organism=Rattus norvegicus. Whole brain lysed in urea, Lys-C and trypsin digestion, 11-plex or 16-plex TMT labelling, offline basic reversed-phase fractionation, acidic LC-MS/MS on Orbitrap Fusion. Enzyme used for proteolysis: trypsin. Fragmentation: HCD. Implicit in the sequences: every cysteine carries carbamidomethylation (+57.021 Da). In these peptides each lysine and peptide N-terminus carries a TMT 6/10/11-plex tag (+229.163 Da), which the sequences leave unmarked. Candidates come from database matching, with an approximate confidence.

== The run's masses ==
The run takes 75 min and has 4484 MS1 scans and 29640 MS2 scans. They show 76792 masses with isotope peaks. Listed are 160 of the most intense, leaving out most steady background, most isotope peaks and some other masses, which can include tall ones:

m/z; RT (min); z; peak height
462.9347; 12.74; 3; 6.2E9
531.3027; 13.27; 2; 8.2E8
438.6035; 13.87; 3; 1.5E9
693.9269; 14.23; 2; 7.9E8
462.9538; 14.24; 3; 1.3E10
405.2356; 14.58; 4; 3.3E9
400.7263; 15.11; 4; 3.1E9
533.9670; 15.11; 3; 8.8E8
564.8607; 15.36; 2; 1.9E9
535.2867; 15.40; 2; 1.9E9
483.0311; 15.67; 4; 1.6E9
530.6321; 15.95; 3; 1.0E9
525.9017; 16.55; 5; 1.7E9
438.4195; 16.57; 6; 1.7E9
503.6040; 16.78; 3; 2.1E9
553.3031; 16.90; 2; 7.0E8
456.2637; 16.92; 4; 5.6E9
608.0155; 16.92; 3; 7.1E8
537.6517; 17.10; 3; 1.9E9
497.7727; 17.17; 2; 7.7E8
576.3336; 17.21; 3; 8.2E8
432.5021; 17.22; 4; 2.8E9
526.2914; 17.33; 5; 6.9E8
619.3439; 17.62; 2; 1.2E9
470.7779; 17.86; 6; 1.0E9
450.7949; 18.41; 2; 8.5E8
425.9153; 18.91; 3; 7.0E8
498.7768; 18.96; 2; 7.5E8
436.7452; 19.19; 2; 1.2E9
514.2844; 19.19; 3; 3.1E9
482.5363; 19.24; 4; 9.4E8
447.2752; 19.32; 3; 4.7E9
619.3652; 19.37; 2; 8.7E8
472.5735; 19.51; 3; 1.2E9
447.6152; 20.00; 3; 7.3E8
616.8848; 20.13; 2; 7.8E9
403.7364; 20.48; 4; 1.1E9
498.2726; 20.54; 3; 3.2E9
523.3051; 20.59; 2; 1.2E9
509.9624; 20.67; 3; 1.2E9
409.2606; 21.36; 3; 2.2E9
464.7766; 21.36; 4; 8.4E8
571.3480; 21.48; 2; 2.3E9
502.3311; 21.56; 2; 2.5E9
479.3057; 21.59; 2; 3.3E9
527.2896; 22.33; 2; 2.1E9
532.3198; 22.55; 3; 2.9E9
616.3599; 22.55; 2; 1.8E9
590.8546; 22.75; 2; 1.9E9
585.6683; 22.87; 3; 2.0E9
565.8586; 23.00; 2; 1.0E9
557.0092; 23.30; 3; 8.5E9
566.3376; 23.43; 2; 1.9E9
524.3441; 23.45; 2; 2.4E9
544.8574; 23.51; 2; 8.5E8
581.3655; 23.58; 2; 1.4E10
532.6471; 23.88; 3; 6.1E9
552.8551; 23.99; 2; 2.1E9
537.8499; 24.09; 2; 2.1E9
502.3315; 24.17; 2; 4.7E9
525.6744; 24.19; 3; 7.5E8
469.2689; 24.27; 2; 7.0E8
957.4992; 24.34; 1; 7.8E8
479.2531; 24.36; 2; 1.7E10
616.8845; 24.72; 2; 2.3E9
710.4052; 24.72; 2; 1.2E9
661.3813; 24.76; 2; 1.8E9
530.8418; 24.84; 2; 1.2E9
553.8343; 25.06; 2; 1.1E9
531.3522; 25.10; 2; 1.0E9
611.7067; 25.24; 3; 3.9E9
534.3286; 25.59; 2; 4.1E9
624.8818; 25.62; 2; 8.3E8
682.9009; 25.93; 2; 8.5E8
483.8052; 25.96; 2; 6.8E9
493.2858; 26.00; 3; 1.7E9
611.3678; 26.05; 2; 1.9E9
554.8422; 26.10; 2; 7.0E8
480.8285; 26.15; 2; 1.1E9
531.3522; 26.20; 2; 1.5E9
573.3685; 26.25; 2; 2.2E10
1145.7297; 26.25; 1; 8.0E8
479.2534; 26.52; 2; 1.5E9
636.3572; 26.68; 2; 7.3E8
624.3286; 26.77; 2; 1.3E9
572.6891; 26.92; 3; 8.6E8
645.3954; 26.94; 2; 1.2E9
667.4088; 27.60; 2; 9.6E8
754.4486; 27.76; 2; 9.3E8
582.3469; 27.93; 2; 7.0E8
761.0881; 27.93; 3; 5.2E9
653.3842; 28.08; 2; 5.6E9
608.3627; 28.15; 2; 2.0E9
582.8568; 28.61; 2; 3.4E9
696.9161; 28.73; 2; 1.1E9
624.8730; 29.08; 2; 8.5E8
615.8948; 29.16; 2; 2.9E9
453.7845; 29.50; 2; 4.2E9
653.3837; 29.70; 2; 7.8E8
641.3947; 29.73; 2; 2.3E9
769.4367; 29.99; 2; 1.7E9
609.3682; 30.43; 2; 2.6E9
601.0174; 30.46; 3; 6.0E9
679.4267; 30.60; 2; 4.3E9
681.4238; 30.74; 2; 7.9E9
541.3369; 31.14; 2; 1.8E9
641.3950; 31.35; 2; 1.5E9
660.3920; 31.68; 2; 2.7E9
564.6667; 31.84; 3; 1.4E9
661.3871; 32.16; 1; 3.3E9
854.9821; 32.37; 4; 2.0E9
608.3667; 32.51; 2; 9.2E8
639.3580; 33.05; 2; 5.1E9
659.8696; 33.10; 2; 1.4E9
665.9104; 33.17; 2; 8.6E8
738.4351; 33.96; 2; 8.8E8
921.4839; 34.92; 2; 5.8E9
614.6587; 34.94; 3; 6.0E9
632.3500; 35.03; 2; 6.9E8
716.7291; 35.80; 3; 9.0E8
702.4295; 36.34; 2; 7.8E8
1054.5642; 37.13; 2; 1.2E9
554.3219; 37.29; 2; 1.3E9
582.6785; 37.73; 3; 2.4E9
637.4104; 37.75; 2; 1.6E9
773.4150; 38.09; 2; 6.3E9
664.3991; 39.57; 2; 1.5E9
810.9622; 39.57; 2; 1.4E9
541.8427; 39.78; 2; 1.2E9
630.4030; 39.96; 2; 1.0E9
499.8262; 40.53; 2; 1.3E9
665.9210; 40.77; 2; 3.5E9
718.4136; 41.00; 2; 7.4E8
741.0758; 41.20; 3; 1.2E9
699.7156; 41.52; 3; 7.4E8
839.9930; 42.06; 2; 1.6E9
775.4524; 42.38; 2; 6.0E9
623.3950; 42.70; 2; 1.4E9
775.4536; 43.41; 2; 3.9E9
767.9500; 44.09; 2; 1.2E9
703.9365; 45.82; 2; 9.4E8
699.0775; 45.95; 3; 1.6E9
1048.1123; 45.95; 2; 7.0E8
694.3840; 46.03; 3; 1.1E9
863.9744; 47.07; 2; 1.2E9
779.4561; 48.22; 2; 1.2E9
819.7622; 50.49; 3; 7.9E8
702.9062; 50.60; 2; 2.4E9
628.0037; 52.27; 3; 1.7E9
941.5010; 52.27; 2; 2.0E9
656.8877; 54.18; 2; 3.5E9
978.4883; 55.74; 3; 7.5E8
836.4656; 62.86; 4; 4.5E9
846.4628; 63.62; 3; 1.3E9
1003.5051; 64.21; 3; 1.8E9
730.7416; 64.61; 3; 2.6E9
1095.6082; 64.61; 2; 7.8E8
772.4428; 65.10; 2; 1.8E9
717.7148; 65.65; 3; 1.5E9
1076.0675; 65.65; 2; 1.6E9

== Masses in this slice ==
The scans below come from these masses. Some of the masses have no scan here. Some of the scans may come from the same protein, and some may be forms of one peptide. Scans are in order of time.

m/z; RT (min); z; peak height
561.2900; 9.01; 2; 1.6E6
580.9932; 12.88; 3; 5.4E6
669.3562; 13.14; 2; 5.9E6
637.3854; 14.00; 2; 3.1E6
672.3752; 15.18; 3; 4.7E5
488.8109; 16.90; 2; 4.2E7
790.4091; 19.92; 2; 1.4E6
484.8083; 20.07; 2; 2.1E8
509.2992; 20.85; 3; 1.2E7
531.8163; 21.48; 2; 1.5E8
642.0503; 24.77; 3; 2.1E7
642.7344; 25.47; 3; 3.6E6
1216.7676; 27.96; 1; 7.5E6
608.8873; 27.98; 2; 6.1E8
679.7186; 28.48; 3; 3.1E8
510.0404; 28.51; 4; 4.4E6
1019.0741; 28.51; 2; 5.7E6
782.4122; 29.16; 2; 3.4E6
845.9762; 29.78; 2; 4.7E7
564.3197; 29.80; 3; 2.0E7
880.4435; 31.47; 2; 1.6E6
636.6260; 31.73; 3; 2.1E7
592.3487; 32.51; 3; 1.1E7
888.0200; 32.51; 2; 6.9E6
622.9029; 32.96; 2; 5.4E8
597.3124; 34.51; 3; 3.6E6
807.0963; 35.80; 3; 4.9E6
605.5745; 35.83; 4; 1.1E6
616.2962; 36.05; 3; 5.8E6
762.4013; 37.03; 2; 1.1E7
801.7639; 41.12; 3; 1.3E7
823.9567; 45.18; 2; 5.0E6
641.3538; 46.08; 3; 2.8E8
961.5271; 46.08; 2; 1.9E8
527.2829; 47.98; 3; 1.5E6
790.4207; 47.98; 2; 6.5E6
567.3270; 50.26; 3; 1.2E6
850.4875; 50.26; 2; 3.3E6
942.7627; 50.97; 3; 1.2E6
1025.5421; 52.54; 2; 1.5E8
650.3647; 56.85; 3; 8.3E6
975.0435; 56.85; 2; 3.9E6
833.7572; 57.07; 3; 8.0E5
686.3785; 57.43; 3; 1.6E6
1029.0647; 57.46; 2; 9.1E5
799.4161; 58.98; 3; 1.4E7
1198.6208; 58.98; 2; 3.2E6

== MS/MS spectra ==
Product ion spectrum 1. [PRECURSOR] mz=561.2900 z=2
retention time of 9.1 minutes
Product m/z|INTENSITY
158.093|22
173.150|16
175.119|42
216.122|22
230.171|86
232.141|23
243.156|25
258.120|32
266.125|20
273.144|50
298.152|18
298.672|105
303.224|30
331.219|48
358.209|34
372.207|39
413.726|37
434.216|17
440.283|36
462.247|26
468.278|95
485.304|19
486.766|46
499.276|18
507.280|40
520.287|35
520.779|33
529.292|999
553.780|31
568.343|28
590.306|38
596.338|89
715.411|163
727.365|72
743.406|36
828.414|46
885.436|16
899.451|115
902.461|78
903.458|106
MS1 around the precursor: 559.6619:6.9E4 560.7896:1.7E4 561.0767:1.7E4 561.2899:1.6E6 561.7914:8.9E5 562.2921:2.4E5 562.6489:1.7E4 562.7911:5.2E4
Leading candidate: THQFM[Oxidation]GR
Probability correct: 99%
Protein: Sodium/potassium-transporting ATPase subunit beta-2 (Atp1b2, P13638)
Interpreted peaks: 158.093 is y1-NH3; 175.119 is y1; 230.171 is intact tag; 232.141 is y2; 303.224 is a1; 331.219 is b1; 372.207 is b4 2+; 440.283 is a2; 462.247 is y4-CH4SO; 468.278 is b2; 529.292 is prec-CH4SO 2+; 568.343 is a3; 590.306 is y5-CH4SO; 596.338 is b3; 715.411 is a4; 727.365 is y6-CH4SO; 743.406 is b4

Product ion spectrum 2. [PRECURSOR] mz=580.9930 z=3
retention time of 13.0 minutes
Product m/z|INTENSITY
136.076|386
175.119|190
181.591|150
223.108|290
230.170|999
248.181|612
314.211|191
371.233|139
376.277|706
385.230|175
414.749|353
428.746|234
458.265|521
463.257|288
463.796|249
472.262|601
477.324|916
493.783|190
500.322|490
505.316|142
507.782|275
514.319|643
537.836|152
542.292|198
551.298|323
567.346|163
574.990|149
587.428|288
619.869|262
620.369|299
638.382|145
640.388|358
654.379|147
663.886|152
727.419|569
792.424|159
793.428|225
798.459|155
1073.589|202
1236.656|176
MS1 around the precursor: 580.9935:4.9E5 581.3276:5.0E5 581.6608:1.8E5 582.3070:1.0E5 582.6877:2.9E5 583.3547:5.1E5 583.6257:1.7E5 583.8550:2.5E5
Leading candidate: RPTANSSASYTK
Probability correct: 99%
Protein: DnaJ homolog subfamily C member 27 (Dnajc27, Q6IML7)
Interpreted peaks: 136.076 is immonium Y; 230.170 is intact tag; 376.277 is y1; 385.230 is b5 2+; 428.746 is b6 2+; 463.257 is b7-H2O 2+; 472.262 is b7 2+; 477.324 is y2; 507.782 is b8 2+; 542.292 is b9-H2O 2+; 551.298 is b9 2+; 567.346 is b3-NH3; 574.990 is prec-H2O 3+; 638.382 is b4-NH3; 640.388 is y3; 727.419 is y4; 798.459 is y5

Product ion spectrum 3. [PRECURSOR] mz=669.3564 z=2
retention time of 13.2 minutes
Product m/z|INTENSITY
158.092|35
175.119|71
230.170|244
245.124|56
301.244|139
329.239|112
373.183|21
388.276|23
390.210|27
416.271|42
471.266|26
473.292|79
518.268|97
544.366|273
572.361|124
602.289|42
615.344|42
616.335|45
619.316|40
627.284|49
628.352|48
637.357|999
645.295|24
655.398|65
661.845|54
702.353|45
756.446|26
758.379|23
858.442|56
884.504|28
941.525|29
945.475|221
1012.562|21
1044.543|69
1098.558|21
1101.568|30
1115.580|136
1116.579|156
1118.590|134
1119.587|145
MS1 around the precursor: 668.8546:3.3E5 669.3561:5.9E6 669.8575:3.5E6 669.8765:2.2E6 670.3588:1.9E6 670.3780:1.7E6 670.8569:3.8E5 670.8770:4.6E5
Leading candidate: VSGVM[Oxidation]TQGASR
Probability correct: 99%
Protein: Lactadherin (Mfge8, P70490)
Interpreted peaks: 158.092 is y1-NH3; 175.119 is y1; 230.170 is intact tag; 245.124 is y2-NH3; 301.244 is a1; 329.239 is b1; 373.183 is y4-NH3; 388.276 is a2; 390.210 is y4; 416.271 is b2; 473.292 is b3; 518.268 is y5; 544.366 is a4; 572.361 is b4; 602.289 is y6-NH3; 619.316 is y6; 637.357 is prec-CH4SO 2+; 655.398 is b5-CH4SO; 702.353 is y7-CH4SO; 756.446 is b6-CH4SO; 858.442 is y9-CH4SO; 884.504 is b7-CH4SO; 941.525 is b8-CH4SO; 945.475 is y10-CH4SO; 1012.562 is b9-CH4SO

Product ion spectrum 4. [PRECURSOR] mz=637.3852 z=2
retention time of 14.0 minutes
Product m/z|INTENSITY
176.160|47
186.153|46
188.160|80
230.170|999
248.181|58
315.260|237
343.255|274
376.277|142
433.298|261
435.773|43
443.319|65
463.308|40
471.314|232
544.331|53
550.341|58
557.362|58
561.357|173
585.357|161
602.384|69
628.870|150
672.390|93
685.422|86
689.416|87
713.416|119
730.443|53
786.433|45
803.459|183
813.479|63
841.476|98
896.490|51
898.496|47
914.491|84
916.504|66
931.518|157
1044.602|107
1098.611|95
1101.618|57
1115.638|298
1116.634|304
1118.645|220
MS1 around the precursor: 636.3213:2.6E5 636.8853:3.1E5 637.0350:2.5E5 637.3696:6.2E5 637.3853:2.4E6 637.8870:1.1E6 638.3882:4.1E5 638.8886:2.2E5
Leading candidate: LQNQQGK
Probability correct: 99%
Protein: Mitochondrial glutamate carrier 2 (Slc25a18, Q505J6)
Interpreted peaks: 230.170 is intact tag; 315.260 is a1; 343.255 is b1; 376.277 is y1; 433.298 is y2; 443.319 is a2; 471.314 is b2; 544.331 is y3-NH3; 557.362 is a3; 561.357 is y3; 585.357 is b3; 628.870 is prec-NH3 2+; 672.390 is y4-NH3; 685.422 is a4; 689.416 is y4; 713.416 is b4; 786.433 is y5-NH3; 803.459 is y5; 813.479 is a5; 841.476 is b5; 898.496 is b6; 914.491 is y6-NH3; 931.518 is y6

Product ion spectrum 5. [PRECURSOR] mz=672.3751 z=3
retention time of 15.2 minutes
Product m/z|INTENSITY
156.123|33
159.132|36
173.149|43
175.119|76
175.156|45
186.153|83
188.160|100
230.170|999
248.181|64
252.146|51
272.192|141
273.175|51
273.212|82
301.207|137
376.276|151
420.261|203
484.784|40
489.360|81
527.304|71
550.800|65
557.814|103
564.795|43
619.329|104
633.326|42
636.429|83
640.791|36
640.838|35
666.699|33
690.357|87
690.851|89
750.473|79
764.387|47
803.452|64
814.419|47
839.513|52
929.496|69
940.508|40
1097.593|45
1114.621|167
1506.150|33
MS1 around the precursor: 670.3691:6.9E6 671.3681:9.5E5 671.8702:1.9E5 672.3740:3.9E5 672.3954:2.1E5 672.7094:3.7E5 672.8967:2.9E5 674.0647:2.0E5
Leading candidate: HKDECHNFIK
Probability correct: 99%
Protein: Semaphorin 6D (Sema6d, A0A0G2JZC4)
Interpreted peaks: 230.170 is intact tag; 376.276 is y1; 420.261 is b3 2+; 484.784 is b4 2+; 489.360 is y2; 564.795 is b5 2+; 633.326 is b6 2+; 636.429 is y3; 666.699 is prec-NH3 3+; 750.473 is y4; 839.513 is b3

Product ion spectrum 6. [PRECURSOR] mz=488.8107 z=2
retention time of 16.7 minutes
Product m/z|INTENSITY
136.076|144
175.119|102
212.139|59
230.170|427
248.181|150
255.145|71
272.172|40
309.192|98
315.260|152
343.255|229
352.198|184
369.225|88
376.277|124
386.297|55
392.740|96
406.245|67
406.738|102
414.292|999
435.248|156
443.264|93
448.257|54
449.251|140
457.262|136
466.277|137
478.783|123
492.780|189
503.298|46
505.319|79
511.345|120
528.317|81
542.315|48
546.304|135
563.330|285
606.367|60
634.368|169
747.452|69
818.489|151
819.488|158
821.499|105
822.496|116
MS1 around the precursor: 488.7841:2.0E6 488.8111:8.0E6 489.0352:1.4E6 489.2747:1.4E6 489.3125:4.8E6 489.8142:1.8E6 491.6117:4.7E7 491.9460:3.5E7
Leading candidate: LAPPPPR
Probability correct: 99%
Protein: Mitochondrial import inner membrane translocase subunit TIM50 (Timm50, D3ZJX5)
Interpreted peaks: 175.119 is y1; 230.170 is intact tag; 255.145 is y2-NH3; 272.172 is y2; 315.260 is a1; 343.255 is b1; 352.198 is y3-NH3; 369.225 is y3; 386.297 is a2; 414.292 is b2; 449.251 is y4-NH3; 466.277 is y4; 511.345 is b3; 546.304 is y5-NH3; 563.330 is y5; 634.368 is y6

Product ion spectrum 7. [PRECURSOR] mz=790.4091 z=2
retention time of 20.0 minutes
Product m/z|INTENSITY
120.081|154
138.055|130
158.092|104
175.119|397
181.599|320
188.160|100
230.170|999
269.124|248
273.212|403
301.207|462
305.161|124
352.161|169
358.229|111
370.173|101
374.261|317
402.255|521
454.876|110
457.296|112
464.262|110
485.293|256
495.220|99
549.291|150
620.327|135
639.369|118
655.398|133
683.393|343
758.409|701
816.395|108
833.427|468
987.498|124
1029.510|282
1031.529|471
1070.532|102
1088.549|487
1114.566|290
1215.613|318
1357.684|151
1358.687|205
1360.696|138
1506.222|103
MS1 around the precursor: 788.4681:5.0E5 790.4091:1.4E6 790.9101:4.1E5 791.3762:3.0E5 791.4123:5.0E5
Leading candidate: ATM[Oxidation]PTPGNTAAFR
Probability correct: 99%
Protein: Conserved oligomeric Golgi complex subunit 5 (Cog5, A0A8I6G993)
Interpreted peaks: 120.081 is immonium F; 158.092 is y1-NH3; 175.119 is y1; 230.170 is intact tag; 269.124 is internal PGN; 273.212 is a1; 301.207 is b1; 305.161 is y2-NH3; 370.173 is internal TPGN; 374.261 is a2; 402.255 is b2; 464.262 is y4; 485.293 is b3-CH4SO; 549.291 is b3; 683.393 is b5-CH4SO; 758.409 is prec-CH4SO 2+; 816.395 is y8-NH3; 833.427 is y8; 1031.529 is y10; 1114.566 is y11-CH4SO; 1215.613 is y12-CH4SO

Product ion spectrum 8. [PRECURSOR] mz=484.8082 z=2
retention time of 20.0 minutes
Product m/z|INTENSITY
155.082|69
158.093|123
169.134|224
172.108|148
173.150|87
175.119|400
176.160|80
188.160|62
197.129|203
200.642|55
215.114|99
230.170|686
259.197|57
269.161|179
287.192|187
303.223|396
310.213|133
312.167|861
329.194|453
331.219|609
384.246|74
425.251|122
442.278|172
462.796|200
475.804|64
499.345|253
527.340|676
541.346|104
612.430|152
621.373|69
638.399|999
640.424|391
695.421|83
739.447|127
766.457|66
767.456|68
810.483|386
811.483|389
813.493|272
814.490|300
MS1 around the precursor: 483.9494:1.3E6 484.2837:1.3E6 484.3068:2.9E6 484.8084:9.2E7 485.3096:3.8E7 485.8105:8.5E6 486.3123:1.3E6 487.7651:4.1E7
Leading candidate: TPVLPGR
Probability correct: 99%
Protein: Metabotropic glycine receptor (Gpr158, D4A6L0)
Interpreted peaks: 155.082 is internal PG; 158.093 is y1-NH3; 169.134 is internal PV-CO; 175.119 is y1; 197.129 is internal PV; 215.114 is y2-NH3; 230.170 is intact tag; 303.223 is a1; 310.213 is internal PVL; 312.167 is y3-NH3; 329.194 is y3; 331.219 is b1; 425.251 is y4-NH3; 442.278 is y4; 475.804 is prec-H2O 2+; 499.345 is a3; 527.340 is b3; 541.346 is y5; 612.430 is a4; 621.373 is y6-NH3; 638.399 is y6; 640.424 is b4

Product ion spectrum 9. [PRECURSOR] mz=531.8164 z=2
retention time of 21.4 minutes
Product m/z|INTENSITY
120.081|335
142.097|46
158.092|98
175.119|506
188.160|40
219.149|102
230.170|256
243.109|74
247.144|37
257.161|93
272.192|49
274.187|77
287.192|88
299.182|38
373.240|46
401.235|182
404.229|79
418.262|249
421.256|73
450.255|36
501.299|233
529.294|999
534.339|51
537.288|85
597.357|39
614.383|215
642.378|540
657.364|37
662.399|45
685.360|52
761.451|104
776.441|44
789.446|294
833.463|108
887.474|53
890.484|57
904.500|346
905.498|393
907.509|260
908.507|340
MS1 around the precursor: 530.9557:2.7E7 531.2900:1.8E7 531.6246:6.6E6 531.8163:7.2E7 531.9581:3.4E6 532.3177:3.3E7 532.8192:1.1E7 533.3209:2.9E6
Leading candidate: GNQIFVR
Probability correct: 99%
Protein: Myelin expression factor 2 (Myef2, A0A0G2K402)
Interpreted peaks: 120.081 is immonium F; 158.092 is y1-NH3; 175.119 is y1; 219.149 is internal FV-CO; 230.170 is intact tag; 243.109 is internal NQ; 247.144 is internal FV; 257.161 is y2-NH3; 274.187 is y2; 287.192 is b1; 373.240 is a2; 401.235 is b2; 404.229 is y3-NH3; 421.256 is y3; 501.299 is a3; 529.294 is b3; 534.339 is y4; 614.383 is a4; 642.378 is b4; 662.399 is y5; 761.451 is a5; 776.441 is y6; 789.446 is b5

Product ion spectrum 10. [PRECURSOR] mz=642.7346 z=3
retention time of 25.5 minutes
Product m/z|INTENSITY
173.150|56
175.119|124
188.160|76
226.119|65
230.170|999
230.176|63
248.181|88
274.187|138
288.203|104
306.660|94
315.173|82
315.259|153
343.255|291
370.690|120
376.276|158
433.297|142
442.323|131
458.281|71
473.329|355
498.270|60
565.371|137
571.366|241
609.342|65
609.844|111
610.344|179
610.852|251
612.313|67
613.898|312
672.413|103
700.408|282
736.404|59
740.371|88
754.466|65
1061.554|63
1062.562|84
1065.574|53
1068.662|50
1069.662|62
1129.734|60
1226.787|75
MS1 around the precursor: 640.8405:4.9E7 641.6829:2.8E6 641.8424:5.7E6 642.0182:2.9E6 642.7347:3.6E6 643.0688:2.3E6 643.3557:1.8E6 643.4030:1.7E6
Leading candidate: LVEEPPTTKPK
Probability correct: 99%
Protein: Ras-related protein Rab (Rab32, A0ABK0LDU5)
Interpreted peaks: 230.170 is intact tag; 315.259 is a1; 343.255 is b1; 376.276 is y1; 442.323 is b2; 473.329 is y2; 565.371 is y6 2+; 571.366 is b3; 613.898 is y7 2+; 672.413 is a4; 700.408 is b4; 754.466 is internal PPTTK; 1129.734 is y6; 1226.787 is y7

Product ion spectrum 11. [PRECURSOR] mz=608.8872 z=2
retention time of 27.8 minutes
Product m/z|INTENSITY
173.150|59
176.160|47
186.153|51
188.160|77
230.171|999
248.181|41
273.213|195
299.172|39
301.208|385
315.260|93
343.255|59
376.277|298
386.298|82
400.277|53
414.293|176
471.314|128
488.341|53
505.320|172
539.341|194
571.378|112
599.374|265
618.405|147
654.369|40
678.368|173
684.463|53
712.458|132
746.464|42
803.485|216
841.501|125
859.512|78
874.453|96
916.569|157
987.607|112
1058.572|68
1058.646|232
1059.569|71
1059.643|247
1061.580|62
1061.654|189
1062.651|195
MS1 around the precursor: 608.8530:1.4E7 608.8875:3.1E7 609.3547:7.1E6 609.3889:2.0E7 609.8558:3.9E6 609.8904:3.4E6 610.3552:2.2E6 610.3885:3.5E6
Leading candidate: ALGQLEK
Probability correct: 99%
Protein: Spliceosome associated factor 3, U4/U6 recycling protein (Sart3, D3ZAS8)
Interpreted peaks: 230.171 is intact tag; 273.213 is a1; 299.172 is internal LGQ; 301.208 is b1; 376.277 is y1; 386.298 is a2; 414.293 is b2; 471.314 is b3; 505.320 is y2; 571.378 is a4; 599.374 is b4; 618.405 is y3; 684.463 is a5; 712.458 is b5; 746.464 is y4; 803.485 is y5; 841.501 is b6; 916.569 is y6

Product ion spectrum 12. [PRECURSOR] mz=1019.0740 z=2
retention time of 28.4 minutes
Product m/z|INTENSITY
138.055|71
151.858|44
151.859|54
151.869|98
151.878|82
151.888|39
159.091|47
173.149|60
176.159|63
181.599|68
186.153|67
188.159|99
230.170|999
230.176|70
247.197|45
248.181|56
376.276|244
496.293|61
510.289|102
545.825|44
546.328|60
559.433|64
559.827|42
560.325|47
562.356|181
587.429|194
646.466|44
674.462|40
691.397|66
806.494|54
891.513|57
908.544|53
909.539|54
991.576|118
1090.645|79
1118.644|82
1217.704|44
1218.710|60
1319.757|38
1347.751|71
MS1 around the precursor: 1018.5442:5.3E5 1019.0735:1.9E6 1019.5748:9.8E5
Leading candidate: KSCGQVVEEWK
Probability correct: 99%
Protein: Sodium/potassium-transporting ATPase subunit beta-2 (Atp1b2, P13638)
Interpreted peaks: 159.091 is immonium W; 230.170 is intact tag; 376.276 is y1; 510.289 is b5 2+; 559.433 is a1; 559.827 is b6 2+; 560.325 is b6 2+ iso1; 562.356 is y2; 587.429 is b1; 646.466 is a2; 674.462 is b2; 691.397 is y3; 806.494 is a3; 891.513 is b4; 1090.645 is a6; 1118.644 is b6; 1217.704 is b7; 1218.710 is b7 iso1

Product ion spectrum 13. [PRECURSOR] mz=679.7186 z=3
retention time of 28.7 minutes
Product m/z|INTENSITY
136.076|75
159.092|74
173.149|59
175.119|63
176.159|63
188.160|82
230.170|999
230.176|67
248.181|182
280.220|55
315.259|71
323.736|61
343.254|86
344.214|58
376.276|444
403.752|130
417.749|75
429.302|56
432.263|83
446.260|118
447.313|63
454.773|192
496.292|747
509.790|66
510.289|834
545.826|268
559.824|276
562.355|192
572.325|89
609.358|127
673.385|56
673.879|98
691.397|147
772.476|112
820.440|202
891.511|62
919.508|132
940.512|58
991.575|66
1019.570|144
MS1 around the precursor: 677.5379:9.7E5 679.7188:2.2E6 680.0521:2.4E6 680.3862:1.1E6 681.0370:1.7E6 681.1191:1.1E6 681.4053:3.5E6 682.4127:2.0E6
The same neutral mass as scan 12, at another charge and at about the same time. Shared peaks include that scan's b4, b5 2+, b6 2+, y1, y2 and y3.
Leading candidate: KSCGQVVEEWK
Probability correct: 99%
Protein: Sodium/potassium-transporting ATPase subunit beta-2 (Atp1b2, P13638)
Interpreted peaks: 159.092 is immonium W; 230.170 is intact tag; 376.276 is y1; 417.749 is b3 2+; 446.260 is b4 2+; 509.790 is y6 2+; 510.289 is b5 2+; 559.824 is b6 2+; 562.355 is y2; 609.358 is b7 2+; 673.385 is y3-H2O; 673.879 is b8 2+; 691.397 is y3; 820.440 is y4; 891.511 is b4; 919.508 is y5; 991.575 is a5; 1019.570 is b5

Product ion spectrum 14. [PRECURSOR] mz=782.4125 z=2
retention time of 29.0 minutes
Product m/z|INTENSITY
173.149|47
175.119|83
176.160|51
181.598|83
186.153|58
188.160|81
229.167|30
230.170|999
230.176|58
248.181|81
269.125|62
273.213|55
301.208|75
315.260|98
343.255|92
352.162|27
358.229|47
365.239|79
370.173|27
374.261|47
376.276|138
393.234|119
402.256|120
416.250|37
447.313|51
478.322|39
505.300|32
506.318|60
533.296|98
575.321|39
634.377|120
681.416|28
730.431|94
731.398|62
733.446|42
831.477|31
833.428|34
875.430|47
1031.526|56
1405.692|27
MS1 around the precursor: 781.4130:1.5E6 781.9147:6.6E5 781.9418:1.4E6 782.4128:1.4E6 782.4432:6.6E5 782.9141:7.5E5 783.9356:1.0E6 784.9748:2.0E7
Against scan 7, the neutral mass is about 15.99 Da lighter. Shared peaks include scan 7's b1, b2, y1, y8 and y10. Moved by the same mass: that scan's b3 to 533.296.
Leading candidate: ATMPTPGNTAAFR
Probability correct: 90%
Protein: Conserved oligomeric Golgi complex subunit 5 (Cog5, A0A8I6G993)
Interpreted peaks: 175.119 is y1; 230.170 is intact tag; 273.213 is a1; 301.208 is b1; 374.261 is a2; 402.256 is b2; 505.300 is a3; 533.296 is b3; 731.398 is b5; 833.428 is y8; 1031.526 is y10

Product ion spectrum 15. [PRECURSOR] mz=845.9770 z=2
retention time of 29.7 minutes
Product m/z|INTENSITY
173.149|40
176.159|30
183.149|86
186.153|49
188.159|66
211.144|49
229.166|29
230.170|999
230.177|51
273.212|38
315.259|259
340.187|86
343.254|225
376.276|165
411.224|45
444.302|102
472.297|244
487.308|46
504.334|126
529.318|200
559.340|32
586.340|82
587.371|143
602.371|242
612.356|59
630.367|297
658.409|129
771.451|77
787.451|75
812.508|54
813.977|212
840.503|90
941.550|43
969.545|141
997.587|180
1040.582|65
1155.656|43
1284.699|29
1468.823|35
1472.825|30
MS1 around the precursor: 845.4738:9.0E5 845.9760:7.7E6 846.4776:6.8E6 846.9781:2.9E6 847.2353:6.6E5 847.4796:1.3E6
Leading candidate: IEGTPLEAM[Oxidation]QK
Probability correct: 99%
Protein: NADH dehydrogenase [ubiquinone] 1 beta subcomplex subunit 3 (Ndufb3, A0A8I5Y9A4)
Interpreted peaks: 183.149 is internal PL-CO; 211.144 is internal PL; 230.170 is intact tag; 315.259 is a1; 340.187 is internal PLE; 343.254 is b1; 376.276 is y1; 411.224 is internal PLEA; 444.302 is a2; 472.297 is b2; 487.308 is y2-NH3; 504.334 is y2; 529.318 is b3; 587.371 is y3-CH4SO; 602.371 is a4; 612.356 is b4-H2O; 630.367 is b4; 658.409 is y4-CH4SO; 787.451 is y5-CH4SO; 812.508 is a6; 813.977 is prec-CH4SO 2+; 840.503 is b6; 941.550 is a7; 969.545 is b7; 997.587 is y7-CH4SO; 1040.582 is b8; 1155.656 is y9-CH4SO; 1284.699 is y10-CH4SO

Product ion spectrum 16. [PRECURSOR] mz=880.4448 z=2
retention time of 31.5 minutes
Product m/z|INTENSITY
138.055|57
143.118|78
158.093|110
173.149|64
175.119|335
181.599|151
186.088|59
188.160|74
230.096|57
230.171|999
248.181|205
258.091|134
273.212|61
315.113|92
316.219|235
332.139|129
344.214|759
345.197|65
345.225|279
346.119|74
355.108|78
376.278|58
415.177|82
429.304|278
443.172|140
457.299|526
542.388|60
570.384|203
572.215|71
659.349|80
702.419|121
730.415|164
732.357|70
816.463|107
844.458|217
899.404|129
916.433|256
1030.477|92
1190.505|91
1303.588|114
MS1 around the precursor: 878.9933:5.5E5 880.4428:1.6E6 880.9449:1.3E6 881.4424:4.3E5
Leading candidate: NLLCNPCGQEGLR
Probability correct: 99%
Protein: F-box protein 27 (AABR07002848.1, A0ABK0LC94)
Interpreted peaks: 158.093 is y1-NH3; 175.119 is y1; 186.088 is internal GQ; 230.096 is internal PC-CO; 230.171 is intact tag; 258.091 is internal PC; 315.113 is internal PCG; 316.219 is a1; 344.214 is b1; 345.225 is y3; 346.119 is internal CGQ; 429.304 is a2; 443.172 is internal PCGQ; 457.299 is b2; 542.388 is a3; 570.384 is b3; 572.215 is internal PCGQE; 659.349 is y6; 702.419 is a4; 730.415 is b4; 816.463 is a5; 844.458 is b5; 899.404 is y8-NH3; 916.433 is y8; 1030.477 is y9; 1190.505 is y10; 1303.588 is y11

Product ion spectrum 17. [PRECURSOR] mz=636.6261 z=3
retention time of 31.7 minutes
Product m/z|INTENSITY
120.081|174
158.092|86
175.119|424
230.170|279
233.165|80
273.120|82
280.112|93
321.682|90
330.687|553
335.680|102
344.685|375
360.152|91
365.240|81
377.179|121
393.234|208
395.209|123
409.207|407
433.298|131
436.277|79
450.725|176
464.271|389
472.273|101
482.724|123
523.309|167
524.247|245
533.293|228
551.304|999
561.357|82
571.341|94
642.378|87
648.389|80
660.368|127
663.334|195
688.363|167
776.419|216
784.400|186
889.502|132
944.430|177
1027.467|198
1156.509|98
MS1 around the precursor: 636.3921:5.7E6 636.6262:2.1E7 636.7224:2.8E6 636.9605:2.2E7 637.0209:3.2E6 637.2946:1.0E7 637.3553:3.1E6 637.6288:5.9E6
Leading candidate: YASHEM[Oxidation]CFLFSDR
Probability correct: 99%
Protein: Adenylosuccinate lyase (Adsl, A6HSY1)
Interpreted peaks: 120.081 is immonium F; 158.092 is y1-NH3; 175.119 is y1; 230.170 is intact tag; 273.120 is y2-NH3; 335.680 is b4-H2O 2+; 344.685 is b4 2+; 360.152 is y3-NH3; 365.240 is a1; 377.179 is y3; 393.234 is b1; 409.207 is b5 2+; 436.277 is a2; 464.271 is b2; 482.724 is b6 2+; 523.309 is a3; 524.247 is y4; 533.293 is b3-H2O; 551.304 is b3; 660.368 is a4; 688.363 is b4; 784.400 is y6; 944.430 is y7; 1027.467 is y8-CH4SO; 1156.509 is y9-CH4SO

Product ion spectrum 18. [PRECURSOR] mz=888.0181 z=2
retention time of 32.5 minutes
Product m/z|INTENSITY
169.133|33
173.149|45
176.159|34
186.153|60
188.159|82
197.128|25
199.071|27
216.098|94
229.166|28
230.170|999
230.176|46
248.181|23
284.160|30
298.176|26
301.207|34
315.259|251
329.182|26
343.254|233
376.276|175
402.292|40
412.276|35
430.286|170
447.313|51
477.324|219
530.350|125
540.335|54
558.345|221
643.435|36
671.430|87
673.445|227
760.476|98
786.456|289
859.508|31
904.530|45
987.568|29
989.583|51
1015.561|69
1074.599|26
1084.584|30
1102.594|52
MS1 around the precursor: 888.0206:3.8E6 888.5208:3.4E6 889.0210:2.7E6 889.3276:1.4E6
Leading candidate: ISQLDTQSPVTK
Probability correct: 99%
Protein: Pyridine nucleotide-disulfide oxidoreductase domain-containing protein 2 (Pyroxd2, Q68FT3)
Interpreted peaks: 169.133 is internal PV-CO; 197.128 is internal PV; 216.098 is internal SQ; 230.170 is intact tag; 284.160 is internal SPV; 298.176 is internal PVT; 315.259 is a1; 329.182 is internal SQL; 343.254 is b1; 376.276 is y1; 402.292 is a2; 412.276 is b2-H2O; 430.286 is b2; 477.324 is y2; 530.350 is a3; 540.335 is b3-H2O; 558.345 is b3; 643.435 is a4; 671.430 is b4; 673.445 is y4; 760.476 is y5; 786.456 is b5; 987.568 is a7; 989.583 is y7; 1015.561 is b7; 1074.599 is a8; 1084.584 is b8-H2O; 1102.594 is b8

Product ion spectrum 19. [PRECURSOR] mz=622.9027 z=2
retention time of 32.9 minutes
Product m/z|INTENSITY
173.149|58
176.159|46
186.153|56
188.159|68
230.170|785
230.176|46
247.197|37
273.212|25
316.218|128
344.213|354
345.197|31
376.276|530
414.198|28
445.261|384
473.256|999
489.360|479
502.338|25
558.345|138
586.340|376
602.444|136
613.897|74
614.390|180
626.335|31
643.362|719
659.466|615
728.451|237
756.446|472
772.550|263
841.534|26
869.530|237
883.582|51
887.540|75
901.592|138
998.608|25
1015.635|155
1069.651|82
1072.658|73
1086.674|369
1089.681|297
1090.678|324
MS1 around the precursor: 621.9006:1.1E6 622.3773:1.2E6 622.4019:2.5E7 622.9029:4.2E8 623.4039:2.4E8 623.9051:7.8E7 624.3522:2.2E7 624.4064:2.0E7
Leading candidate: NEIGILK
Probability correct: 99%
Protein: CaM kinase-like vesicle-associated protein (Camkv, Q63092)
Interpreted peaks: 230.170 is intact tag; 316.218 is a1; 344.213 is b1; 376.276 is y1; 445.261 is a2; 473.256 is b2; 489.360 is y2; 558.345 is a3; 586.340 is b3; 602.444 is y3; 613.897 is prec-H2O 2+; 614.390 is prec-NH3 2+; 626.335 is b4-NH3; 643.362 is b4; 659.466 is y4; 728.451 is a5; 756.446 is b5; 772.550 is y5; 841.534 is a6; 869.530 is b6; 883.582 is y6-H2O; 901.592 is y6

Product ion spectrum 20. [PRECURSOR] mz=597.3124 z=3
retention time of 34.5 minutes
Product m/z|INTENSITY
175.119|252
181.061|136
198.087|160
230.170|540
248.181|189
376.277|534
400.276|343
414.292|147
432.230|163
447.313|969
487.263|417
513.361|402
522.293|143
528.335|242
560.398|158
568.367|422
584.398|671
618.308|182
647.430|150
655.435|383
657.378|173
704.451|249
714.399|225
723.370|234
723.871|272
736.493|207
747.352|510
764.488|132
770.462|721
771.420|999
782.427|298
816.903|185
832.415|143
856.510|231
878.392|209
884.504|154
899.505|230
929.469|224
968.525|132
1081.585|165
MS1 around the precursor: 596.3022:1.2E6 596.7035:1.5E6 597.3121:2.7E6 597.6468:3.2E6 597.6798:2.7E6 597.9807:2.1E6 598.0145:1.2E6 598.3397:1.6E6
Leading candidate: DSWEMLGVRPGASR
Probability correct: 99%
Protein: DnaJ homolog subfamily C member 27 (Dnajc27, Q6IML7)
Interpreted peaks: 175.119 is y1; 230.170 is intact tag; 432.230 is b2; 487.263 is y5; 522.293 is y10 2+; 618.308 is b3; 723.370 is y13 2+; 723.871 is y13 2+ iso1; 747.352 is b4; 782.427 is y8-NH3; 878.392 is b5
Likely interfering peptide: GILAADESTGSIAK [z=3] - 376.277 is y1; 400.276 is b2; 447.313 is y2; 513.361 is b3; 560.398 is y3; 584.398 is b4; 647.430 is y4; 655.435 is b5; 704.451 is y5; 770.462 is b6; 899.505 is b7

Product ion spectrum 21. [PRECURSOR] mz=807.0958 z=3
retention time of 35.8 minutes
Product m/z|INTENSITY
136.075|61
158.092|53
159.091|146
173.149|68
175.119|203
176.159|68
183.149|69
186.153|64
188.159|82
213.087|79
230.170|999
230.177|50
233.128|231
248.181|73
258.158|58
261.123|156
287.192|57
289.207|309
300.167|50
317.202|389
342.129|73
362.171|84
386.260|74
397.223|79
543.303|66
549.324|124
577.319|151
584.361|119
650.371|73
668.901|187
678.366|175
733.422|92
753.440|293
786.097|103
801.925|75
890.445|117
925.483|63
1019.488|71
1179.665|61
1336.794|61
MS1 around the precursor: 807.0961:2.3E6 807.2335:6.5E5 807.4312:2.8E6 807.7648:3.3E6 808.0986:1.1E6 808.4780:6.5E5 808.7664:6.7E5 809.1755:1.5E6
Leading candidate: SPYTPDEPKEPIWVM[Oxidation]R
Probability correct: 90%
Protein: Amyloid-beta A4 precursor protein-binding family A member 1 (Apba1, O35430)
Interpreted peaks: 136.075 is immonium Y; 158.092 is y1-NH3; 159.091 is immonium W; 175.119 is y1; 230.170 is intact tag; 258.158 is y2-CH4SO; 289.207 is a1; 317.202 is b1; 342.129 is internal PDE; 362.171 is internal PYT; 386.260 is a2; 397.223 is internal PIW; 543.303 is y4-CH4SO; 549.324 is a3; 577.319 is b3; 584.361 is internal EPK; 650.371 is a4; 678.366 is b4; 753.440 is y6-CH4SO; 801.925 is b10 2+; 890.445 is b6; 925.483 is internal PDEPKE; 1019.488 is b7; 1336.794 is y9-CH4SO

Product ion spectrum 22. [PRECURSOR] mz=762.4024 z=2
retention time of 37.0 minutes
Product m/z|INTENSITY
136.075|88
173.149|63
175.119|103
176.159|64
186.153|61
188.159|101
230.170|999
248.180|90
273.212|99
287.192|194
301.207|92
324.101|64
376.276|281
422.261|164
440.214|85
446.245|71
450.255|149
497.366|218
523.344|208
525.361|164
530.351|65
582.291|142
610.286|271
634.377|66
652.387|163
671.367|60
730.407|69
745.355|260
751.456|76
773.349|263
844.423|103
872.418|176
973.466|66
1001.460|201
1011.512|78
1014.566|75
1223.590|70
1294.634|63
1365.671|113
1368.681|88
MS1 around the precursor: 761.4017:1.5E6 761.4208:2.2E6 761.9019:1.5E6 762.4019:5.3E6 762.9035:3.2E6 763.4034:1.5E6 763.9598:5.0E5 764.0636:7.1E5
Leading candidate: GYCYVEFK
Probability correct: 99%
Protein: Spliceosome associated factor 3, U4/U6 recycling protein (Sart3, D3ZAS8)
Interpreted peaks: 136.075 is immonium Y; 230.170 is intact tag; 287.192 is b1; 324.101 is internal YC; 376.276 is y1; 422.261 is a2; 450.255 is b2; 523.344 is y2; 582.291 is a3; 610.286 is b3; 634.377 is y3-H2O; 652.387 is y3; 745.355 is a4; 751.456 is y4; 773.349 is b4; 844.423 is a5; 872.418 is b5; 973.466 is a6; 1001.460 is b6

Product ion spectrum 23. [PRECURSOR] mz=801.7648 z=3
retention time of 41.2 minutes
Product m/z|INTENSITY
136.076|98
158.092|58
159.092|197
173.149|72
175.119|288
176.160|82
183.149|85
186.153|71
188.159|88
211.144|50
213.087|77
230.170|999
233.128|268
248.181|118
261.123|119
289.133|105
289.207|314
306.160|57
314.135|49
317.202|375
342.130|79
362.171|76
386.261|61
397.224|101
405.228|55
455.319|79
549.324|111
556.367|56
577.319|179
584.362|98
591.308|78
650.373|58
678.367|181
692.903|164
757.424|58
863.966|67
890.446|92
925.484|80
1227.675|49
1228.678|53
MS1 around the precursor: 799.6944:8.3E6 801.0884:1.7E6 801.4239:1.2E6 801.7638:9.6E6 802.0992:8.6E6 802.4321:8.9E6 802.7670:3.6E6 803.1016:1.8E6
Relative to scan 21, this peptide measures about 15.99 Da lighter. Shared peaks include scan 21's b1, b3, b4, b6 and y1.
Leading candidate: SPYTPDEPKEPIWVMR
Probability correct: 99%
Protein: Amyloid-beta A4 precursor protein-binding family A member 1 (Apba1, O35430)
Interpreted peaks: 136.076 is immonium Y; 158.092 is y1-NH3; 159.092 is immonium W; 175.119 is y1; 183.149 is internal PI-CO; 211.144 is internal PI; 213.087 is internal PD; 230.170 is intact tag; 233.128 is internal PY-CO; 261.123 is internal PY; 289.133 is y2-NH3; 289.207 is a1; 306.160 is y2; 314.135 is internal TPD; 317.202 is b1; 342.130 is internal PDE; 362.171 is internal PYT; 386.261 is a2; 397.224 is internal PIW; 405.228 is y3; 455.319 is internal PK; 549.324 is a3; 577.319 is b3; 584.362 is internal EPK; 591.308 is y4; 650.373 is a4; 678.367 is b4; 692.903 is y9 2+; 757.424 is y10 2+; 890.446 is b6; 925.484 is internal PDEPKE

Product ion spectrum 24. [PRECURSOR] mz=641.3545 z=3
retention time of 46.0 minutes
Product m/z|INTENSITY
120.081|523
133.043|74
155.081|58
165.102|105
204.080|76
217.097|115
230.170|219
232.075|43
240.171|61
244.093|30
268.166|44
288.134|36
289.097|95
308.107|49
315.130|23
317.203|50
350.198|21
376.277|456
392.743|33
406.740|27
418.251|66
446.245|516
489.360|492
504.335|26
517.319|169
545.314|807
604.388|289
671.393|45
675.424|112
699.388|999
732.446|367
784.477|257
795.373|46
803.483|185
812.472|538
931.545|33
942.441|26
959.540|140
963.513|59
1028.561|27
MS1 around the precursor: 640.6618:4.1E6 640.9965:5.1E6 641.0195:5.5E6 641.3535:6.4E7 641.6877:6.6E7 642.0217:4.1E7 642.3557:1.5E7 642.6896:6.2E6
Leading candidate: SEVPGIFCAGADLK
Probability correct: 99%
Protein: Methylglutaconyl-CoA hydratase, mitochondrial (Auh, F1LU71)
Interpreted peaks: 120.081 is immonium F; 133.043 is immonium C(cam); 155.081 is internal PG; 204.080 is internal CA-CO; 230.170 is intact tag; 232.075 is internal CA; 244.093 is internal GAD; 268.166 is internal PGI; 289.097 is internal CAG; 308.107 is internal FC; 315.130 is internal AGAD; 317.203 is b1; 376.277 is y1; 418.251 is a2; 446.245 is b2; 489.360 is y2; 517.319 is a3; 545.314 is b3; 604.388 is y3; 671.393 is a5; 675.424 is y4; 699.388 is b5; 732.446 is y5; 784.477 is a6; 803.483 is y6; 812.472 is b6; 931.545 is a7; 959.540 is b7; 963.513 is y7

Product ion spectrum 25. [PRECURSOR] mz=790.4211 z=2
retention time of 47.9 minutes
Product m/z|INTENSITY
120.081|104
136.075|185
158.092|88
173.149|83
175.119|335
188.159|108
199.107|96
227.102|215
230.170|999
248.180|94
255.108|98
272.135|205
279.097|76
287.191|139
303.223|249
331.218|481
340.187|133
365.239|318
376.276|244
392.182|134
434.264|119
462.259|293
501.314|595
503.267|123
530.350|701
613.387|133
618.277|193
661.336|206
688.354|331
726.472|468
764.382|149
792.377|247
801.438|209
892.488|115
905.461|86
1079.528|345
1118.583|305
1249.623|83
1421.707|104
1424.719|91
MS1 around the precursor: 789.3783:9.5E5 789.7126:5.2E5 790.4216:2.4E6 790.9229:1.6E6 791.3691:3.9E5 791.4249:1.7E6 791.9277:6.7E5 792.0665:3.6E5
Leading candidate: TMPELYDLVNR
Probability correct: 99%
Protein: Tissue alpha-L-fucosidase (Fuca1, P17164)
Interpreted peaks: 136.075 is immonium Y; 158.092 is y1-NH3; 175.119 is y1; 199.107 is internal PE-CO; 227.102 is internal PE; 230.170 is intact tag; 272.135 is y2-NH3; 279.097 is internal YD; 303.223 is a1; 331.218 is b1; 340.187 is internal PEL; 392.182 is internal LYD; 434.264 is a2; 462.259 is b2; 501.314 is y4; 618.277 is internal PELYD; 688.354 is b4; 801.438 is b5; 892.488 is y7; 1079.528 is b7; 1118.583 is y9; 1249.623 is y10

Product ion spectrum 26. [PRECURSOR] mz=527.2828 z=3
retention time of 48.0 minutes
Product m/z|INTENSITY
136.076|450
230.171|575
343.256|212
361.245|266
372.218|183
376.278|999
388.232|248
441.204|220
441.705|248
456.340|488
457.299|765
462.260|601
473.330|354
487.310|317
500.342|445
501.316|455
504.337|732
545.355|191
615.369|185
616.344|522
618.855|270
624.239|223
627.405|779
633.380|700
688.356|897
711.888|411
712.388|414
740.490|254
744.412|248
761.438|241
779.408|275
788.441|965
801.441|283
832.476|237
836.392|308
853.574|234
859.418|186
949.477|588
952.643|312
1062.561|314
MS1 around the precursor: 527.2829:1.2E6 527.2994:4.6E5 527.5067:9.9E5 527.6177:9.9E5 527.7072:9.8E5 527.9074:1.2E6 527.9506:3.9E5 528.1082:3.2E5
Same neutral mass as scan 25, in a different charge state and at about the same time. Recurring here: that scan's b2, b4, b5 and y4.
Leading candidate: TMPELYDLVNR
Probability correct: 99%
Protein: Tissue alpha-L-fucosidase (Fuca1, P17164)
Interpreted peaks: 136.076 is immonium Y; 230.171 is intact tag; 388.232 is y3; 462.260 is b2; 501.316 is y4; 616.344 is y5; 688.356 is b4; 779.408 is y6; 801.441 is b5

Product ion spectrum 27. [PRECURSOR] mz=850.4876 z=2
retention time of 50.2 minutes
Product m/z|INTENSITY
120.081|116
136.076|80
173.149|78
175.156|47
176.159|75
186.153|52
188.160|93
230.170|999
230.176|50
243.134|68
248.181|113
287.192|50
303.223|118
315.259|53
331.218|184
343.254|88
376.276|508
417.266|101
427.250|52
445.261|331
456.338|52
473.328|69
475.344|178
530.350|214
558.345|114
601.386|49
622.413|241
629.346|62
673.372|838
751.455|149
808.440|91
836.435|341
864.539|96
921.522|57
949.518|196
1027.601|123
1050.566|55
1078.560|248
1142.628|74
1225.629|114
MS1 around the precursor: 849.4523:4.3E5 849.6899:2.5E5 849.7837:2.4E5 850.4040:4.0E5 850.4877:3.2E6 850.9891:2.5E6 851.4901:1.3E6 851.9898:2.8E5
Leading candidate: TNIDYLEFVK
Probability correct: 99%
Protein: Cysteine protease (Atg4c, F1M3M0)
Interpreted peaks: 120.081 is immonium F; 136.076 is immonium Y; 230.170 is intact tag; 243.134 is internal LE; 303.223 is a1; 331.218 is b1; 376.276 is y1; 417.266 is a2; 427.250 is b2-H2O; 445.261 is b2; 475.344 is y2; 530.350 is a3; 558.345 is b3; 622.413 is y3; 673.372 is b4; 751.455 is y4; 808.440 is a5; 836.435 is b5; 864.539 is y5; 921.522 is a6; 949.518 is b6; 1027.601 is y6; 1050.566 is a7; 1078.560 is b7; 1142.628 is y7; 1225.629 is b8

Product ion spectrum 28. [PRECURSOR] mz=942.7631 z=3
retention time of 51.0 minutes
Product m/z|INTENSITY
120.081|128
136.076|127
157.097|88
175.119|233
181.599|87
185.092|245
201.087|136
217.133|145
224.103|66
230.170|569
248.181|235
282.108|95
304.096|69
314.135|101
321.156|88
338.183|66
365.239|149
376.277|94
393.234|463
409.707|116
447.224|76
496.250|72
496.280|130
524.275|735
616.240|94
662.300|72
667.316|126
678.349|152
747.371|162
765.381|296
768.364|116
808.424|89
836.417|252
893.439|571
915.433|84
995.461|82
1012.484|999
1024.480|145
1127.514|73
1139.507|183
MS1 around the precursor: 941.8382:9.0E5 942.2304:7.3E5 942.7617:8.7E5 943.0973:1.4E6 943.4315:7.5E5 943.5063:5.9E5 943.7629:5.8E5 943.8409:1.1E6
Leading candidate: YMPGSAGMDTTMAGVDPFTGNSAYR
Probability correct: 99%
Protein: Phospholipase A-2-activating protein (Plaa, P54319)
Interpreted peaks: 120.081 is immonium F; 136.076 is immonium Y; 157.097 is internal GV; 175.119 is y1; 230.170 is intact tag; 304.096 is internal GMD; 321.156 is y2-NH3; 338.183 is y2; 365.239 is a1; 393.234 is b1; 496.250 is y4; 496.280 is a2; 524.275 is b2; 667.316 is y6; 678.349 is b4; 747.371 is b5-H2O; 765.381 is b5; 768.364 is y7; 808.424 is a6; 836.417 is b6; 893.439 is b7; 915.433 is y8; 995.461 is y9-NH3; 1012.484 is y9; 1024.480 is b8; 1127.514 is y10; 1139.507 is b9

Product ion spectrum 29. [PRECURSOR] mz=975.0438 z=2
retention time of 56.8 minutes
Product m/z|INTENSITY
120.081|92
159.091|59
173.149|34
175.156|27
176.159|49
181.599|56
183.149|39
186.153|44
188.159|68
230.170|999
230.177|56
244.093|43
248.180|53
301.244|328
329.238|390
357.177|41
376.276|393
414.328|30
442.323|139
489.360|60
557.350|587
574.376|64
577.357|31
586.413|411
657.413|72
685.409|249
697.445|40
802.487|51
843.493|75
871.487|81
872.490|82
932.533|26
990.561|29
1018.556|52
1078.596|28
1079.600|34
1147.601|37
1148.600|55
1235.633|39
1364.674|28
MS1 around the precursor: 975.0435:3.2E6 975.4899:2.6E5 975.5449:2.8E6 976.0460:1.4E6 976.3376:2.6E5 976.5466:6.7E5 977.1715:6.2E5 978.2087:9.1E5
Leading candidate: VLDQWFESEPLK
Probability correct: 99%
Protein: Pyridine nucleotide-disulfide oxidoreductase domain-containing protein 2 (Pyroxd2, Q68FT3)
Interpreted peaks: 120.081 is immonium F; 159.091 is immonium W; 230.170 is intact tag; 244.093 is internal DQ; 301.244 is a1; 329.238 is b1; 357.177 is internal LDQ; 376.276 is y1; 414.328 is a2; 442.323 is b2; 489.360 is y2; 557.350 is b3; 586.413 is y3; 657.413 is a4; 685.409 is b4; 697.445 is y4-H2O; 802.487 is y5; 843.493 is a5; 871.487 is b5; 872.490 is b5 iso1; 990.561 is a6; 1018.556 is b6; 1078.596 is y7; 1079.600 is y7 iso1; 1147.601 is b7

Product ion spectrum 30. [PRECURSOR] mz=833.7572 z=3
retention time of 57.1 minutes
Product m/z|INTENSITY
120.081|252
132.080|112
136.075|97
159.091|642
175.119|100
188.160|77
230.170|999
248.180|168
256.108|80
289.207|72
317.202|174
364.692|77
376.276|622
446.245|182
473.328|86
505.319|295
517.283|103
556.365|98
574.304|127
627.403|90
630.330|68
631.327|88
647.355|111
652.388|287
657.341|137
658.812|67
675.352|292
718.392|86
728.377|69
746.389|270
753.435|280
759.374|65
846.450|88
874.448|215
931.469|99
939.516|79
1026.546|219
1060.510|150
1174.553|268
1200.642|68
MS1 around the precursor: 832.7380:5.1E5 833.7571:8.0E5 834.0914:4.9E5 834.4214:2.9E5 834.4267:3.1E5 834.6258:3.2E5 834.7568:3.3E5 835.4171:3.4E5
Leading candidate: SEAGTAQGENWLSWTFEK
Probability correct: 99%
Protein: Vacuole membrane protein 1 (Vmp1, Q91ZQ0)
Interpreted peaks: 120.081 is immonium F; 159.091 is immonium W; 230.170 is intact tag; 289.207 is a1; 317.202 is b1; 376.276 is y1; 446.245 is b2; 505.319 is y2; 517.283 is b3; 574.304 is b4; 647.355 is a5; 652.388 is y3; 657.341 is b5-H2O; 675.352 is b5; 718.392 is a6; 728.377 is b6-H2O; 746.389 is b6; 753.435 is y4; 846.450 is a7; 874.448 is b7; 931.469 is b8; 939.516 is y5; 1026.546 is y6; 1060.510 is b9; 1174.553 is b10

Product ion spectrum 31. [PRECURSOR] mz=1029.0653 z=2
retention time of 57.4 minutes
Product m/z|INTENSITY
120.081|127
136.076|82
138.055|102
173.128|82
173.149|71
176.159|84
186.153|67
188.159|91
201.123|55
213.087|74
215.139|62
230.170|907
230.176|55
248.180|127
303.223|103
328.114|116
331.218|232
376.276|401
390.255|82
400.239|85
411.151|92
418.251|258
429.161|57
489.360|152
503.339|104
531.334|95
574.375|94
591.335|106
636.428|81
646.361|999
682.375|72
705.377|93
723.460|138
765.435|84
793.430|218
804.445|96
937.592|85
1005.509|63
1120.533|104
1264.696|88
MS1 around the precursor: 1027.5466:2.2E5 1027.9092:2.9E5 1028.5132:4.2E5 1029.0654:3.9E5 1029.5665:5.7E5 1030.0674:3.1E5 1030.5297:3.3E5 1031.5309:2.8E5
Leading candidate: TSIDFPDDTLSFIK
Probability correct: 99%
Protein: Semaphorin 6D (Sema6d, A0A0G2JZC4)
Interpreted peaks: 120.081 is immonium F; 173.128 is internal SI-CO; 201.123 is internal SI; 213.087 is internal PD; 215.139 is internal TL; 230.170 is intact tag; 303.223 is a1; 328.114 is internal PDD; 331.218 is b1; 376.276 is y1; 390.255 is a2; 400.239 is b2-H2O; 418.251 is b2; 429.161 is internal PDDT; 489.360 is y2; 503.339 is a3; 531.334 is b3; 636.428 is y3; 646.361 is b4; 723.460 is y4; 765.435 is a5; 793.430 is b5; 937.592 is y6; 1005.509 is b7; 1120.533 is b8; 1264.696 is y9

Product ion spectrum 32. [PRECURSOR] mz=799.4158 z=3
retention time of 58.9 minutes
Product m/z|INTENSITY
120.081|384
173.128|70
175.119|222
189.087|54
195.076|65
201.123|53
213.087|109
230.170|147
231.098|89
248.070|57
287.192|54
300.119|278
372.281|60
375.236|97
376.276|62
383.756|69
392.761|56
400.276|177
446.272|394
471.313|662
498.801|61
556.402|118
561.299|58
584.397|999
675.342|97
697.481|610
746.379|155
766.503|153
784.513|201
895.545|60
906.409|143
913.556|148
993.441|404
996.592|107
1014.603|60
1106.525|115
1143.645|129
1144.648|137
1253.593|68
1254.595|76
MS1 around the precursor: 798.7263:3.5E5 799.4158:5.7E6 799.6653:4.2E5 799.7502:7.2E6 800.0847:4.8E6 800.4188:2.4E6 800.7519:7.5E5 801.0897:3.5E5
Leading candidate: GLAILSETEFLSCANDASIR
Probability correct: 99%
Protein: Phospholipase A-2-activating protein (Plaa, P54319)
Interpreted peaks: 120.081 is immonium F; 173.128 is internal LS-CO; 175.119 is y1; 201.123 is internal LS; 213.087 is internal ET-H2O; 230.170 is intact tag; 231.098 is internal ET; 248.070 is internal SC; 287.192 is b1; 372.281 is a2; 375.236 is y3; 400.276 is b2; 446.272 is y4; 471.313 is b3; 556.402 is a4; 561.299 is y5; 584.397 is b4; 675.342 is y6; 697.481 is b5; 746.379 is y7; 766.503 is b6-H2O; 784.513 is b6; 895.545 is b7-H2O; 906.409 is y8; 913.556 is b7; 993.441 is y9; 996.592 is b8-H2O; 1014.603 is b8; 1106.525 is y10; 1143.645 is b9; 1144.648 is b9 iso1; 1253.593 is y11; 1254.595 is y11 iso1

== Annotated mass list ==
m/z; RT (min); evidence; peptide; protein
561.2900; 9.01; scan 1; THQFM[Oxidation]GR; Atp1b2
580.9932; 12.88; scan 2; RPTANSSASYTK; Dnajc27
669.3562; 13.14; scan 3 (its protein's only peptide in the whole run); VSGVM[Oxidation]TQGASR; Mfge8 (rests on one peptide)
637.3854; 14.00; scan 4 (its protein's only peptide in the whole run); LQNQQGK; Slc25a18 (rests on one peptide)
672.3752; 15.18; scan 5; HKDECHNFIK; Sema6d
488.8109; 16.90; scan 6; LAPPPPR; Timm50
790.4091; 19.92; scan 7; ATM[Oxidation]PTPGNTAAFR; Cog5
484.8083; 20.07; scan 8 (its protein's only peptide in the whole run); TPVLPGR; Gpr158 (rests on one peptide)
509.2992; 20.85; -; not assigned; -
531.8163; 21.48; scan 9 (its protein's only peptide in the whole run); GNQIFVR; Myef2 (rests on one peptide)
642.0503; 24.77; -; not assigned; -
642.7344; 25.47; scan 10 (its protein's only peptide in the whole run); LVEEPPTTKPK; Rab32 (rests on one peptide)
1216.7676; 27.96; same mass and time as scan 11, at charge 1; ALGQLEK; Sart3
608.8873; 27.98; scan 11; ALGQLEK; Sart3
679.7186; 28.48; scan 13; KSCGQVVEEWK; Atp1b2
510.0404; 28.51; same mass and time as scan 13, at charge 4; KSCGQVVEEWK; Atp1b2
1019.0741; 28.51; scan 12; KSCGQVVEEWK; Atp1b2
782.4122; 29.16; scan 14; ATMPTPGNTAAFR; Cog5
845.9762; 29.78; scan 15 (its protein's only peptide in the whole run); IEGTPLEAM[Oxidation]QK; Ndufb3 (rests on one peptide)
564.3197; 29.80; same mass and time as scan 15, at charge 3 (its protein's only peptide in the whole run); IEGTPLEAM[Oxidation]QK; Ndufb3 (rests on one peptide)
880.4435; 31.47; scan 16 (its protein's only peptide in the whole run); NLLCNPCGQEGLR; F-box protein 27 (A0ABK0LC94) (rests on one peptide)
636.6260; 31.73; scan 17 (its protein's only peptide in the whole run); YASHEM[Oxidation]CFLFSDR; Adsl (rests on one peptide)
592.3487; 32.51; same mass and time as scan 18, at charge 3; ISQLDTQSPVTK; Pyroxd2
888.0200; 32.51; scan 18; ISQLDTQSPVTK; Pyroxd2
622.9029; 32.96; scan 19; NEIGILK; Camkv
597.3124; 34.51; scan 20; DSWEMLGVRPGASR; Dnajc27
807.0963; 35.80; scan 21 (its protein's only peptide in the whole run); SPYTPDEPKEPIWVM[Oxidation]R; Apba1 (rests on one peptide)
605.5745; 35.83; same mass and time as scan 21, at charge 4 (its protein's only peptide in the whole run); SPYTPDEPKEPIWVM[Oxidation]R; Apba1 (rests on one peptide)
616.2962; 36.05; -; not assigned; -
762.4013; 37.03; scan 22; GYCYVEFK; Sart3
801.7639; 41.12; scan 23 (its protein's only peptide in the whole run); SPYTPDEPKEPIWVMR; Apba1 (rests on one peptide)
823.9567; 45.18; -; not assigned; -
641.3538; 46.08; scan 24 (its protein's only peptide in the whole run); SEVPGIFCAGADLK; Auh (rests on one peptide)
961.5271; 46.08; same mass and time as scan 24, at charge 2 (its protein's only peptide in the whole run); SEVPGIFCAGADLK; Auh (rests on one peptide)
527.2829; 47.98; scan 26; TMPELYDLVNR; Fuca1
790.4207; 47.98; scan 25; TMPELYDLVNR; Fuca1
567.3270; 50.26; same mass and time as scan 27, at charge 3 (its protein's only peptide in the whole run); TNIDYLEFVK; Atg4c (rests on one peptide)
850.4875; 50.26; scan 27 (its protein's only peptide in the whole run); TNIDYLEFVK; Atg4c (rests on one peptide)
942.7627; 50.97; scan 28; YMPGSAGMDTTMAGVDPFTGNSAYR; Plaa
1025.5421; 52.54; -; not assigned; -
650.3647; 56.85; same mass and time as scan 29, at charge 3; VLDQWFESEPLK; Pyroxd2
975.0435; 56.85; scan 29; VLDQWFESEPLK; Pyroxd2
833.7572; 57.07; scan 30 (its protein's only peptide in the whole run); SEAGTAQGENWLSWTFEK; Vmp1 (rests on one peptide)
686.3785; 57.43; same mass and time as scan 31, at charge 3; TSIDFPDDTLSFIK; Sema6d
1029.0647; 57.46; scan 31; TSIDFPDDTLSFIK; Sema6d
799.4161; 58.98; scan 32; GLAILSETEFLSCANDASIR; Plaa
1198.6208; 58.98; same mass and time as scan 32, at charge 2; GLAILSETEFLSCANDASIR; Plaa

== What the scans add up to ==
- Scans 1, 12 and 13: 2 peptides of Sodium/potassium-transporting ATPase subunit beta-2 (Atp1b2, P13638). These scans cover residues 8-18 and 26-32 of its 290 residues.
- Scans 2 and 20: 2 peptides of DnaJ homolog subfamily C member 27 (Dnajc27, Q6IML7). These scans cover residues 192-203 and 217-230 of its 273 residues.
- Scans 5 and 31: 2 peptides of Semaphorin 6D (Sema6d, A0A0G2JZC4). These scans cover residues 114-123 and 381-394 of its 1069 residues.
- Scans 11 and 22: 2 peptides of Spliceosome associated factor 3, U4/U6 recycling protein (Sart3, D3ZAS8). These scans cover residues 305-311 and 763-770 of its 978 residues.
- Scans 18 and 29: 2 peptides of Pyridine nucleotide-disulfide oxidoreductase domain-containing protein 2 (Pyroxd2, Q68FT3). These scans cover residues 230-241 and 365-376 of its 581 residues.
- Scans 28 and 32: 2 peptides of Phospholipase A-2-activating protein (Plaa, P54319). These scans cover residues 196-215 and 500-524 of its 795 residues.